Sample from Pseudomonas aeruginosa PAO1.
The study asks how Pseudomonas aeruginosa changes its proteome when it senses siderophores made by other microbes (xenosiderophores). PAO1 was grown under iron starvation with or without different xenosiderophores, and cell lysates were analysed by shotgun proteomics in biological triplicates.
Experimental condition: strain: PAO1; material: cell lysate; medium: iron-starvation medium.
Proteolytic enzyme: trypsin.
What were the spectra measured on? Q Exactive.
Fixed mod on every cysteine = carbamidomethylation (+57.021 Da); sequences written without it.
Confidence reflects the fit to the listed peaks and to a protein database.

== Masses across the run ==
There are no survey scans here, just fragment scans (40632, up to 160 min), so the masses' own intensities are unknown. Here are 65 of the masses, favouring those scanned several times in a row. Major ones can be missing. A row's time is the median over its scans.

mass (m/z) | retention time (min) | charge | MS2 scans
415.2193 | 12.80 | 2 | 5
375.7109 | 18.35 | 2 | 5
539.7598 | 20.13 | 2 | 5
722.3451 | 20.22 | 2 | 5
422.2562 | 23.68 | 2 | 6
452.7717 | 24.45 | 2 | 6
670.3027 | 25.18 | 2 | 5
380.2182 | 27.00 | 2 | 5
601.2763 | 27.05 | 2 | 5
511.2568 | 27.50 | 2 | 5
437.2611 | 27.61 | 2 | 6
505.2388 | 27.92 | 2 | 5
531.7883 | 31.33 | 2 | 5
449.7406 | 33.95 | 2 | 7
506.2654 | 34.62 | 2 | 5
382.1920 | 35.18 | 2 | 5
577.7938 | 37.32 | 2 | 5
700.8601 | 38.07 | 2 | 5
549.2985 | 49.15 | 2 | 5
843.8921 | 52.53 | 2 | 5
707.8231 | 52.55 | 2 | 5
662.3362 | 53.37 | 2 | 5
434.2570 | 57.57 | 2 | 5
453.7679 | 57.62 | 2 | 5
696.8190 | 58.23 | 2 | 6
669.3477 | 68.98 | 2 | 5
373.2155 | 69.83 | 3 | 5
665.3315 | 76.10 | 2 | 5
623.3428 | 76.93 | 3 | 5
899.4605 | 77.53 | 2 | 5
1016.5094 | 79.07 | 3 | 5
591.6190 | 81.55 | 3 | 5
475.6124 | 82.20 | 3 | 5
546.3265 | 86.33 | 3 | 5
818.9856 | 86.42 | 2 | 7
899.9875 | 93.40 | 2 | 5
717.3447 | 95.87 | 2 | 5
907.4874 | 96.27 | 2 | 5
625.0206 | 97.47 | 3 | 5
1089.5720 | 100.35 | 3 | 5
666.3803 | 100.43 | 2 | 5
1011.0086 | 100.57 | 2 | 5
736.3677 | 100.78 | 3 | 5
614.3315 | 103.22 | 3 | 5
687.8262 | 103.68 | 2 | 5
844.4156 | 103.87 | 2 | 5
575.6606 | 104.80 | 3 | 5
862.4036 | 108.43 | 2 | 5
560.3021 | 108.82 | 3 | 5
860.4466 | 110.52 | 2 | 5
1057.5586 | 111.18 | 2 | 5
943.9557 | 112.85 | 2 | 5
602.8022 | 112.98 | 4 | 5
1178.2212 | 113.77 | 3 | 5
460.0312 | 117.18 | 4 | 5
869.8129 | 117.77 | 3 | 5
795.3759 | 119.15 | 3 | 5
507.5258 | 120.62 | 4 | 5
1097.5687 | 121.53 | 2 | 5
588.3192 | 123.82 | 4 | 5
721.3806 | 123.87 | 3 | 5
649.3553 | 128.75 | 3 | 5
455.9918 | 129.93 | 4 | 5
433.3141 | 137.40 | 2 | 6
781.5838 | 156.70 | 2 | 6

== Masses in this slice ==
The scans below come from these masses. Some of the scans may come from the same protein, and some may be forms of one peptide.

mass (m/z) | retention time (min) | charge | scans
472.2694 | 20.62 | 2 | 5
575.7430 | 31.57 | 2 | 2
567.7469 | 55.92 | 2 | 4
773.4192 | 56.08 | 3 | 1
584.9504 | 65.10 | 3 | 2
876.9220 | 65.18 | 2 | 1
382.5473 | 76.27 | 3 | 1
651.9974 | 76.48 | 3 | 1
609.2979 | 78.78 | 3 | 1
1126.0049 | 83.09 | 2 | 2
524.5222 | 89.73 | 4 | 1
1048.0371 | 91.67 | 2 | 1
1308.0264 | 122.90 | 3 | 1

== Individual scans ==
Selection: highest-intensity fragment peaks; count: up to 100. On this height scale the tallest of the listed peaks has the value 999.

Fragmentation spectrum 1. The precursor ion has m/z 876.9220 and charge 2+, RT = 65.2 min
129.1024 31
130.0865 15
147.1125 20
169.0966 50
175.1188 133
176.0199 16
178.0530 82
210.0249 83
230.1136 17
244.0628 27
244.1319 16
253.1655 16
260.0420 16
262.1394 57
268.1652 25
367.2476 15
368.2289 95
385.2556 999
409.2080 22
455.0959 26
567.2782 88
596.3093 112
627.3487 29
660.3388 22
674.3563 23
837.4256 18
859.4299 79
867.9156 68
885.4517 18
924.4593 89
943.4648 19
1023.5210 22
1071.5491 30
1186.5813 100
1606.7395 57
Ion assignments:
1186.5813 → b10
567.2782 → y5
867.9156 → precursor-H2O++
262.1394 → y2
1606.7395 → b14
129.1024 → y1-H2O
1071.5491 → b9
627.3487 → b5
409.2080 → y3
147.1125 → y1
244.1319 → y2-H2O
253.1655 → b2-NH3
130.0865 → y1-NH3
Sequences that fit:
#1 LRDLETQSQDGTFDK (fairly high)
Protein: Small ribosomal subunit protein uS2 (rpsB, O82850)

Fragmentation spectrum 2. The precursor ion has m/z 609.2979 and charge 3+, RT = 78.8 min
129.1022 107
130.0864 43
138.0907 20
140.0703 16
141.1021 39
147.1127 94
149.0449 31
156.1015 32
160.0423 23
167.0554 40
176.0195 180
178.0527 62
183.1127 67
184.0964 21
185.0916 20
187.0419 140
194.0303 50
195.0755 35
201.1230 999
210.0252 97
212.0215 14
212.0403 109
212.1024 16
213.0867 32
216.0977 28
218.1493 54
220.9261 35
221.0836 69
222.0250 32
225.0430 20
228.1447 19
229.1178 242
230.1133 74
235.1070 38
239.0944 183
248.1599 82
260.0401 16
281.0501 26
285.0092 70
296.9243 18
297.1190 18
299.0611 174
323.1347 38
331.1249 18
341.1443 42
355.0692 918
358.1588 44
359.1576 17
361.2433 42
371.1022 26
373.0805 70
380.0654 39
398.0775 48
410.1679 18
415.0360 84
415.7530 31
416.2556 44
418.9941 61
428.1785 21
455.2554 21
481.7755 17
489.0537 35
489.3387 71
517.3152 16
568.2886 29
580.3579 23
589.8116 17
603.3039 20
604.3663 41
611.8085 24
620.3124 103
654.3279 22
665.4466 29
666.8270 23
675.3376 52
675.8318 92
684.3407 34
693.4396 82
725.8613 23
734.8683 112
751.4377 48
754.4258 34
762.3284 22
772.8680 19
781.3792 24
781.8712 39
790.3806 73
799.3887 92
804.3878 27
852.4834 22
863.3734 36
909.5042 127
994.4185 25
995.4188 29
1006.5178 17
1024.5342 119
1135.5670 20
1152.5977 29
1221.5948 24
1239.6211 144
Ion assignments:
201.1230 → a2
229.1178 → b2
1239.6211 → y11
909.5042 → y8
1024.5342 → y9
734.8683 → y13++
129.1022 → y1-H2O
620.3124 → y11++
147.1127 → y1
799.3887 → y14++
675.8318 → y12-NH3++
248.1599 → y2
230.1133 → internal TQ
790.3806 → y14-H2O++
489.3387 → y4
675.3376 → y12-H2O++
751.4377 → y6
358.1588 → b3
130.0864 → y1-NH3
341.1443 → internal ETQ-H2O
361.2433 → y3
604.3663 → y5
684.3407 → y12++
1152.5977 → y10
568.2886 → y10-NH3++
216.0977 → internal QS
725.8613 → y13-H2O++
852.4834 → y7
455.2554 → y8++
1135.5670 → y10-NH3
331.1249 → internal SQD
359.1576 → internal ETQ
1006.5178 → y9-H2O
212.1024 → internal TQ-H2O
Sequences that fit:
#1 DLETQSQDGTFDKLTK (high)
Protein: Small ribosomal subunit protein uS2 (rpsB, O82850)

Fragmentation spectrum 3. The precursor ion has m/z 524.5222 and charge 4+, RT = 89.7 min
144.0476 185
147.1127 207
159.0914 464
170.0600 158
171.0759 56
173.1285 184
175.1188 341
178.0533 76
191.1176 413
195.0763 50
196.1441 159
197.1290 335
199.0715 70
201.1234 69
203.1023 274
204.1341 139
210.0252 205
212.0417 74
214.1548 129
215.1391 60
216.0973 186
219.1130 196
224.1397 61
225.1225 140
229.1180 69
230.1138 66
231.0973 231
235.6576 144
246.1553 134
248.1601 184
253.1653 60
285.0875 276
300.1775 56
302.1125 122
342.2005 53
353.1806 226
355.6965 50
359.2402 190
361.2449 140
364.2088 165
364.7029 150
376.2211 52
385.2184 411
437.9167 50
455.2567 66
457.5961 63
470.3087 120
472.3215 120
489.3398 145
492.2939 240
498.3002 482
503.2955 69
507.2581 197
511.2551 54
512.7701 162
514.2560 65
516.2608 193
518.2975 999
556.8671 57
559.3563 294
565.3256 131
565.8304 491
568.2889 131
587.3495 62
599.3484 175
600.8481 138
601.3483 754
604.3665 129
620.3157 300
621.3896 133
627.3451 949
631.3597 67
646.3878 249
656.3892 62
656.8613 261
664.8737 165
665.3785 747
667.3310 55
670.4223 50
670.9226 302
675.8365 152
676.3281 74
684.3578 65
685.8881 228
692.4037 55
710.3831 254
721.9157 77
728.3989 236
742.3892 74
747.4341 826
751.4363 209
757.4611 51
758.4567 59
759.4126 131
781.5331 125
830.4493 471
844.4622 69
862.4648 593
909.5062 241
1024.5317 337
Compared with scan 2, the neutral mass is about 269.19 Da heavier. The peaks in common include that scan's y3, y4, y5, y6, y8, y8++, y9 and y11++. Shifted by that mass: that scan's b2 to 498.3002 (b4 here), b3 to 627.3451 (b5 here).
Ion assignments:
627.3451 → b5
498.3002 → b4
385.2184 → b3
1024.5317 → y9
620.3157 → y11++
710.3831 → b6-H2O
909.5062 → y8
728.3989 → b6
751.4363 → y6
147.1127 → y1
248.1601 → y2
599.3484 → a5
512.7701 → y9++
675.8365 → y12-NH3++
364.7029 → b6++
489.3398 → y4
361.2449 → y3
568.2889 → y10-NH3++
604.3665 → y5
470.3087 → a4
455.2567 → y8++
253.1653 → b2-NH3
376.2211 → y6++
355.6965 → b6-H2O++
Sequences that fit:
#1 LRDLETQSQDGTFDKLTK (high)
Protein: Small ribosomal subunit protein uS2 (rpsB, O82850)

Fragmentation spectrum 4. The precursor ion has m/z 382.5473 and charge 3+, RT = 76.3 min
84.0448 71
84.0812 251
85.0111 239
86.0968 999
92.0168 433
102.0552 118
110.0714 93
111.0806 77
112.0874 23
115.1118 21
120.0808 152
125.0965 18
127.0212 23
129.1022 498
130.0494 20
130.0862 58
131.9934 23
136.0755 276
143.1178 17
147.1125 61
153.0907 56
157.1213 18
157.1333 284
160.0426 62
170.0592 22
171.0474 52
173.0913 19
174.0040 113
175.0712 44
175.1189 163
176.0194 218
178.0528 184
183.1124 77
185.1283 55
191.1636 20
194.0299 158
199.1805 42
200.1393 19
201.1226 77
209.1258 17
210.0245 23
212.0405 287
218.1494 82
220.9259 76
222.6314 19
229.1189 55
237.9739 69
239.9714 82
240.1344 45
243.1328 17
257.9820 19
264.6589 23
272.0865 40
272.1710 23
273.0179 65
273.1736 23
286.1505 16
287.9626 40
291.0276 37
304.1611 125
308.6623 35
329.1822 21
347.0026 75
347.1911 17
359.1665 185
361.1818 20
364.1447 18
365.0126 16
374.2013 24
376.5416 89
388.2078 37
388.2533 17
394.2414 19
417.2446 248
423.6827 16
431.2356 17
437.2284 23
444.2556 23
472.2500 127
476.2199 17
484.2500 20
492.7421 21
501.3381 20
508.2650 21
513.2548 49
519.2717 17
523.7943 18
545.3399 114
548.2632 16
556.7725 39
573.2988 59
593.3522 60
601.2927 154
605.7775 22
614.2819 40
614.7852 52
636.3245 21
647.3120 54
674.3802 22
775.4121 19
Ion assignments:
86.0968 → imm(L/I)
84.0812 → imm(K-NH3)
417.2446 → y3
359.1665 → b3
175.1189 → y1
601.2927 → b5
472.2500 → b4
304.1611 → y2
102.0552 → imm(E)
545.3399 → y4
376.5416 → precursor-H2O+++
84.0448 → imm(E-H2O)
573.2988 → a5
273.1736 → y4++
264.6589 → y4-NH3++
444.2556 → a4
112.0874 → imm(R-NH3)
674.3802 → y5
329.1822 → y5-NH3++
209.1258 → y3++
286.1505 → y2-H2O
Sequences that fit:
#1 SRDLEKLER (high)
Protein: Small ribosomal subunit protein uS2 (rpsB, O82850)

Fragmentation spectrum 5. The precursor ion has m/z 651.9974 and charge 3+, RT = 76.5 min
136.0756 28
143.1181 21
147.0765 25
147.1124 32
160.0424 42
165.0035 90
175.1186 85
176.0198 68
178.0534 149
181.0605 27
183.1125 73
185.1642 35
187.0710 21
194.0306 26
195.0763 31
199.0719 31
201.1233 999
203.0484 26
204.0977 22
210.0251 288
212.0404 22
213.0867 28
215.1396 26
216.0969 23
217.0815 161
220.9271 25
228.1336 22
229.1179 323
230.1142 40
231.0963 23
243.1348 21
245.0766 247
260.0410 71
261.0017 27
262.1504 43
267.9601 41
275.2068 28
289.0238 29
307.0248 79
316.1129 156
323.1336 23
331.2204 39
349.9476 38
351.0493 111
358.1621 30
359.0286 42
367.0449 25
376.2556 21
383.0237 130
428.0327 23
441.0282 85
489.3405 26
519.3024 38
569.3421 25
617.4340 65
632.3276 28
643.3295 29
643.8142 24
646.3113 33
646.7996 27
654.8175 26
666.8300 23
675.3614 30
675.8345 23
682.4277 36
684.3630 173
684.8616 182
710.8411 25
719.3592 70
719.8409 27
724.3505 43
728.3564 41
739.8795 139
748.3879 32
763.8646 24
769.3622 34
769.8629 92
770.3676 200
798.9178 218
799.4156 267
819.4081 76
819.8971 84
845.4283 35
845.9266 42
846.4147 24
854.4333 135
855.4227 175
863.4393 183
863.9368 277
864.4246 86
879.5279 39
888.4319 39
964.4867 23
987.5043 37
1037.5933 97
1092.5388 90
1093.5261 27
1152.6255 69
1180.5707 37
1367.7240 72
Compared with scan 2, this peptide measures about 128.10 Da heavier. The peaks in common include that scan's b2, b3 and y1. Moved by the same mass: scan 2's y2 to 376.2556 (y3 here), y3 to 489.3405 (y4 here), y4 to 617.4340 (y5 here), y6 to 879.5279 (y7 here), y8 to 1037.5933 (y9 here).
Ion assignments:
201.1233 → a2
229.1179 → b2
863.9368 → y15++ M+1
799.4156 → y14++ M+1
798.9178 → y14++
863.4393 → y15++
684.8616 → y12++ M+1
684.3630 → y12++
739.8795 → y13-NH3++
854.4333 → y15-H2O++
1037.5933 → y9
1367.7240 → y12
1152.6255 → y10
617.4340 → y5
879.5279 → y7
519.3024 → y9++
646.3113 → precursor-NH3+++
748.3879 → y13++
147.1124 → y1
358.1621 → b3
675.3614 → y12-H2O++
275.2068 → y2
632.3276 → y11-NH3++
489.3405 → y4
376.2556 → y3
Sequences that fit:
#1 DLETQSQDGTFDKLTKK (high)
Protein: Small ribosomal subunit protein uS2 (rpsB, O82850)

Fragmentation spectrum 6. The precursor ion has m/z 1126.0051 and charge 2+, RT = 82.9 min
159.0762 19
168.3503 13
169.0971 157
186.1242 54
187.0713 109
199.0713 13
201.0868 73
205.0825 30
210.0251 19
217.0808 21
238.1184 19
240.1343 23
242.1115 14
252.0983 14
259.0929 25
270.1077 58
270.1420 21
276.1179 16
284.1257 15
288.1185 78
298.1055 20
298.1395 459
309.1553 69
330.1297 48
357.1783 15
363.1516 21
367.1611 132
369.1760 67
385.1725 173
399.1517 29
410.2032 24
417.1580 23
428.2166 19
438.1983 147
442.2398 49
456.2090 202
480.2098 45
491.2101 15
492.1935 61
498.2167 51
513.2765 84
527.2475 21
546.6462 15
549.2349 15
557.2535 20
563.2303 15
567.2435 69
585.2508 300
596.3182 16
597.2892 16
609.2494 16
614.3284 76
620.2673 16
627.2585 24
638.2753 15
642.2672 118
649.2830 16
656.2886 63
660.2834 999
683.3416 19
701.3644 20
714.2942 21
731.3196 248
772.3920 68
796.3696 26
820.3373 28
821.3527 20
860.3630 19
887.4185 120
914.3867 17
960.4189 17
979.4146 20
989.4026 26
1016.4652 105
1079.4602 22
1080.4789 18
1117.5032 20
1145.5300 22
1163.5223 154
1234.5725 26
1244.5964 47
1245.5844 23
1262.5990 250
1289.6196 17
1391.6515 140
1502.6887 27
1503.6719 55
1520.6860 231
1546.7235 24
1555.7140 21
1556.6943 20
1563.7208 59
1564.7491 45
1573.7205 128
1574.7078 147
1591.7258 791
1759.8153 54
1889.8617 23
Ion assignments:
660.2834 → y7
1591.7258 → b16
298.1395 → internal EAP
585.2508 → internal PAESAE
1262.5990 → b13
731.3196 → y8
1520.6860 → b15
456.2090 → internal PAESA
385.1725 → internal PAES
169.0971 → b2-NH3
1163.5223 → b12
1574.7078 → b16-NH3
1391.6515 → b14
1573.7205 → b16-H2O
887.4185 → b10
642.2672 → y7-H2O
187.0713 → y2-H2O
1016.4652 → b11
513.2765 → b6
288.1185 → internal AES
614.3284 → b7
201.0868 → internal EA
772.3920 → b9
369.1760 → internal EAPA
492.1935 → y5
1563.7208 → a16
270.1077 → internal AES-H2O
1503.6719 → b15-NH3
186.1242 → b2
1759.8153 → b18
442.2398 → b5
330.1297 → internal EEA
1244.5964 → b13-H2O
205.0825 → y2
1502.6887 → b15-H2O
796.3696 → b16++
989.4026 → y10
259.0929 → internal EE
240.1343 → internal APA
1245.5844 → b13-NH3
1145.5300 → b12-H2O
217.0808 → internal ES
363.1516 → y4
1117.5032 → precursor-NH3++
701.3644 → b8
860.3630 → y9
683.3416 → b8-H2O
159.0762 → internal SA
276.1179 → y3
596.3182 → b7-H2O
597.2892 → b7-NH3
563.2303 → y6
491.2101 → internal DEFV
199.0713 → internal ES-H2O
Sequences that fit:
#1 GKQGAATSADEFVEEAPAESAEG (high)
Protein: Small ribosomal subunit protein uS2 (rpsB, O82850)

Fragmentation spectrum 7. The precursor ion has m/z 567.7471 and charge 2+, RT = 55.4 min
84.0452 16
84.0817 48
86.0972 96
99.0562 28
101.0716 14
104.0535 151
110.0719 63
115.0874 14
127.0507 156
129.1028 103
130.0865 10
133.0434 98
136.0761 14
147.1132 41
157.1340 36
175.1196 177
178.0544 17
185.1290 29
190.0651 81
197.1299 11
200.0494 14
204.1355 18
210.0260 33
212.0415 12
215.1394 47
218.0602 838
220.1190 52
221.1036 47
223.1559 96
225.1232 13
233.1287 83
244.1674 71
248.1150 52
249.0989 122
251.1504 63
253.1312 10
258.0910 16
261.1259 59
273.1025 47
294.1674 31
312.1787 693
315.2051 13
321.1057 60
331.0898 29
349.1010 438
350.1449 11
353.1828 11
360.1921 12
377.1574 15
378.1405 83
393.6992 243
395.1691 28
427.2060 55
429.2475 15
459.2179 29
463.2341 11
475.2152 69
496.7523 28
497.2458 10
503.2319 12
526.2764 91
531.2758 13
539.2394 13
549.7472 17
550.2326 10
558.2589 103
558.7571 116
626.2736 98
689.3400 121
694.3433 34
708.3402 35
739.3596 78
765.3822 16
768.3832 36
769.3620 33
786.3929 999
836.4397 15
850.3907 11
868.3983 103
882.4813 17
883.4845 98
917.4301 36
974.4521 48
Ion assignments:
786.3929 → y6
218.0602 → b2
312.1787 → y2
349.1010 → b3
393.6992 → y6++
175.1196 → y1
104.0535 → imm(M)
689.3400 → y5
133.0434 → a1
526.2764 → y4
233.1287 → internal PY-CO
190.0651 → a2
110.0719 → imm(H)
321.1057 → a3
261.1259 → internal PY
427.2060 → y3
974.4521 → y8
768.3832 → y6-H2O
917.4301 → y7
769.3620 → y6-NH3
294.1674 → y2-H2O
459.2179 → y7++
331.0898 → b3-H2O
136.0761 → imm(Y)
200.0494 → b2-H2O
360.1921 → internal PYV
Sequences that fit:
#1 CGMPYVDHR (high)
Protein: Small ribosomal subunit protein uS2 (rpsB, O82850)

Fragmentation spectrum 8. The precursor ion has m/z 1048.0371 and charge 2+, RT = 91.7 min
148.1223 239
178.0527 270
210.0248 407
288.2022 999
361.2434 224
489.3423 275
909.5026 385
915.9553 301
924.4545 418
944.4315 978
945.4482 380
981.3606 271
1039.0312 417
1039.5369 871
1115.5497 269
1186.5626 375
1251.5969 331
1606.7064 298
The same neutral mass as scan 3, in a different charge state, but 2 min later. Recurring here: that scan's y3, y4 and y8.
Ion assignments:
1039.5369 → precursor-H2O++ M+1
924.4545 → b16++
1039.0312 → precursor-H2O++
909.5026 → y8
1186.5626 → b10
915.9553 → b16-NH3++
1606.7064 → b14
489.3423 → y4
361.2434 → y3
Sequences that fit:
#1 LRDLETQSQDGTFDKLTK (low)
Protein: Small ribosomal subunit protein uS2 (rpsB, O82850), if the peptide is right

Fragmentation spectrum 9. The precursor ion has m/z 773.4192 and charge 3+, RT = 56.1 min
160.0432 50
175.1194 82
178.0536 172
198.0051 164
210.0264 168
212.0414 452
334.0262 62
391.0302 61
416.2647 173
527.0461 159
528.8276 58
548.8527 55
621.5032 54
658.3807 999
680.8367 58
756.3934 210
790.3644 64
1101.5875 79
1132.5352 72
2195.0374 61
Ion assignments: none
Sequences that fit: none found

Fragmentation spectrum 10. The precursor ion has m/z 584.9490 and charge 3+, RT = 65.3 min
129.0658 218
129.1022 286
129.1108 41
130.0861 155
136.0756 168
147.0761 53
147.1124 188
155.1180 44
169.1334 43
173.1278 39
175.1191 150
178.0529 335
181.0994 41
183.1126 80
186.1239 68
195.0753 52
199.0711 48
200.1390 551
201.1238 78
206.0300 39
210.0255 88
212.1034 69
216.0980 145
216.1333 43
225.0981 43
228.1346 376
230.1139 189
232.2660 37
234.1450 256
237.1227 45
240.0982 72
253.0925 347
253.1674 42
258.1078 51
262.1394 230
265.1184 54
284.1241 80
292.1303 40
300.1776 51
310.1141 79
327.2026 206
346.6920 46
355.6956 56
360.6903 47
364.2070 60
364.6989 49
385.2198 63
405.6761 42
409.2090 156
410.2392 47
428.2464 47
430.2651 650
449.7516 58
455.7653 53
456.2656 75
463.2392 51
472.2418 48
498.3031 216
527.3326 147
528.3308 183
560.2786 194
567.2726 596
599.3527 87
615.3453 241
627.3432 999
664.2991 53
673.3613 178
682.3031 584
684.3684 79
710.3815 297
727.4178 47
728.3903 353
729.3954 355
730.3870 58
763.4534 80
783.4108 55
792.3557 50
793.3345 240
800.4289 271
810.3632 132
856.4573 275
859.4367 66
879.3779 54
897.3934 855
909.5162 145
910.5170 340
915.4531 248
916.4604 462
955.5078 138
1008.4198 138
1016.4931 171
The same neutral mass as scan 1, in a different charge state and at about the same time. Recurring here: scan 1's b5, y1, y2, y3 and y5.
Ion assignments:
627.3432 → b5
897.3934 → y8
567.2726 → y5
682.3031 → y6
728.3903 → b6
710.3815 → b6-H2O
129.1022 → y1-H2O
856.4573 → b7
793.3345 → y7-NH3
262.1394 → y2
498.3031 → b4
147.1124 → y1
409.2090 → y3
130.0861 → y1-NH3
1008.4198 → y9-NH3
810.3632 → y7
599.3527 → a5
385.2198 → b3
355.6956 → b6-H2O++
879.3779 → y8-H2O
664.2991 → y6-H2O
463.2392 → b8-H2O++
792.3557 → y7-H2O
364.6989 → b6++
472.2418 → b8++
253.1674 → b2-NH3
Sequences that fit:
#1 LRDLETQSQDGTFDK (high)
Protein: Small ribosomal subunit protein uS2 (rpsB, O82850)

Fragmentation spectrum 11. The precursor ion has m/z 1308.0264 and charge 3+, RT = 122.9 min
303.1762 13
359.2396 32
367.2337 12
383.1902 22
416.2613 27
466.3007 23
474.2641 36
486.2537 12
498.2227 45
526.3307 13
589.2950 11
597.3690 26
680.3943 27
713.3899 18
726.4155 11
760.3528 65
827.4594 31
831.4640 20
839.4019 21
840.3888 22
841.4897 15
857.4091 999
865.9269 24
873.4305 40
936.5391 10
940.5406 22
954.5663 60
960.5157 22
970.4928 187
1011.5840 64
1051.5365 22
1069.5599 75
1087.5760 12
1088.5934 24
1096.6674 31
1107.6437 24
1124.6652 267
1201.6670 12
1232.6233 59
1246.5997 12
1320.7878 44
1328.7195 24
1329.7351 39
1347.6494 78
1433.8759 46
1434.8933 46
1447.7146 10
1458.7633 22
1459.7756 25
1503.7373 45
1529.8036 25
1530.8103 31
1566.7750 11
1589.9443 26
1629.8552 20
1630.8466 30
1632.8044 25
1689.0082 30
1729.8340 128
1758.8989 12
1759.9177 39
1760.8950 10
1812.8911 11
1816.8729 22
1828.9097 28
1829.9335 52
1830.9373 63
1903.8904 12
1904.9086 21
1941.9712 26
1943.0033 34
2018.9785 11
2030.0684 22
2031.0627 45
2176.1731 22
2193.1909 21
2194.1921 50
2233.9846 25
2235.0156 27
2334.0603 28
Ion assignments:
857.4091 → y8
1124.6652 → b11
970.4928 → y9
1729.8340 → y16
1347.6494 → y12
1069.5599 → y10
760.3528 → y7
1011.5840 → b10
954.5663 → b9
1232.6233 → y11
2194.1921 → b22 M+1
1433.8759 → b14
1503.7373 → y14
1320.7878 → b13
474.2641 → y4
359.2396 → y3
1096.6674 → a11
1689.0082 → b17
1589.9443 → b16
2233.9846 → y21
1632.8044 → y15
1088.5934 → b22-NH3++
1107.6437 → b11-NH3
466.3007 → internal PVIGV
383.1902 → internal PEGV
840.3888 → y8-NH3
1816.8729 → y17
1051.5365 → y10-H2O
2176.1731 → b22-NH3
839.4019 → y8-H2O
1904.9086 → y18 M+1
2193.1909 → b22
713.3899 → b7
841.4897 → b8
1903.8904 → y18
367.2337 → internal GIPV
1201.6670 → b24-NH3++
1812.8911 → y35++
589.2950 → y5
1447.7146 → y28-NH3++
936.5391 → b9-H2O
Sequences that fit:
#1 IAITEANKLGIPVIGVVDTNSSPEGVDYVIPGNDDAIR (high)
Protein: Small ribosomal subunit protein uS2 (rpsB, O82850)
Apparently also in the isolation window: NANDGISLAQTAEGALQQSTNILQR (2+, m/z 1307.17): y2 303.1762, y3 416.2613, y7 831.4640, y9 1087.5760, y12 1328.7195, y15 1629.8552

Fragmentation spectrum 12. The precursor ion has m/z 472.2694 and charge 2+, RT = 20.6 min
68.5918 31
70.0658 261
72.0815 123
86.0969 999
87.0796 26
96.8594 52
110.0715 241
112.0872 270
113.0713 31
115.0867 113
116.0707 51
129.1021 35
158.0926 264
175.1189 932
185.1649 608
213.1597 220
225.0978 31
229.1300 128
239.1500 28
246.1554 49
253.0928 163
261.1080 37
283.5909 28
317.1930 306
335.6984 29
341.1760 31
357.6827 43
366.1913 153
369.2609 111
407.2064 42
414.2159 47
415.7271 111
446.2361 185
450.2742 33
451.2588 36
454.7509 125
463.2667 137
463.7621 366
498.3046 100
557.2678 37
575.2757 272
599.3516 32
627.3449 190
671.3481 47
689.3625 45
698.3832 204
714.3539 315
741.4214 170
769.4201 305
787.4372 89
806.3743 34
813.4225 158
Ion assignments:
86.0969 → imm(L/I)
175.1189 → y1
185.1649 → a2
714.3539 → y6-NH3
317.1930 → y3
769.4201 → b7
575.2757 → y5
112.0872 → imm(R-NH3)
158.0926 → y1-NH3
213.1597 → b2
698.3832 → b6
627.3449 → b5
446.2361 → y4
741.4214 → a7
813.4225 → y7-NH3
366.1913 → y6++
463.2667 → precursor-H2O++
229.1300 → y2-NH3
72.0815 → imm(V)
369.2609 → b3
415.7271 → y7++
498.3046 → b4
246.1554 → y2
357.6827 → y6-NH3++
557.2678 → y5-H2O
599.3516 → a5
Sequences that fit:
#1 IVREEAAR (fairly high)
Protein: Small ribosomal subunit protein uS2 (rpsB, O82850)

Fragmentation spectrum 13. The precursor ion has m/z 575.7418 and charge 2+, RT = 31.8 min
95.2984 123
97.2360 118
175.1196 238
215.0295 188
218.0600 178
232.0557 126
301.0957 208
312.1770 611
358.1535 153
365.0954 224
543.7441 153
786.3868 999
Relative to scan 7, the neutral mass is about 15.99 Da heavier. Recurring here: scan 7's b2, y1, y2 and y6. Moved by the same mass: that scan's b3 to 365.0954.
Ion assignments:
786.3868 → y6
312.1770 → y2
175.1196 → y1
365.0954 → b3
301.0957 → b3-CH4SO
218.0600 → b2
543.7441 → precursor-CH4SO++
Sequences that fit:
#1 CGM(ox)PYVDHR (high)
Protein: Small ribosomal subunit protein uS2 (rpsB, O82850)

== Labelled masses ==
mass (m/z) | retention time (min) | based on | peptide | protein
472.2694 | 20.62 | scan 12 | IVREEAAR | rpsB
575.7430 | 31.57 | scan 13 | CGM(ox)PYVDHR | rpsB
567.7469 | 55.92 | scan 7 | CGMPYVDHR | rpsB
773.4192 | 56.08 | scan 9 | unknown | -
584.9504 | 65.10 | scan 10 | LRDLETQSQDGTFDK | rpsB
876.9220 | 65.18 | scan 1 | LRDLETQSQDGTFDK | rpsB
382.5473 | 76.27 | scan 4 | SRDLEKLER | rpsB
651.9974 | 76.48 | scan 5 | DLETQSQDGTFDKLTKK | rpsB
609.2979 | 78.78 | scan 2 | DLETQSQDGTFDKLTK | rpsB
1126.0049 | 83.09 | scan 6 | GKQGAATSADEFVEEAPAESAEG | rpsB
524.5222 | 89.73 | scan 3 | LRDLETQSQDGTFDKLTK | rpsB
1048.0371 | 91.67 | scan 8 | LRDLETQSQDGTFDKLTK (uncertain) | rpsB, if the peptide is right
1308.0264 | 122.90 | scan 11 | IAITEANKLGIPVIGVVDTNSSPEGVDYVIPGNDDAIR | rpsB

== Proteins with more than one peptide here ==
- Scans 1, 2, 3, 4, 5, 6, 7, 10, 11, 12 and 13: 9 peptides of Small ribosomal subunit protein uS2 (rpsB, O82850). These scans cover residues 79-95, 114-132, 138-146, 171-208 and 224-246 of its 246 residues. Scan 8 may belong here too.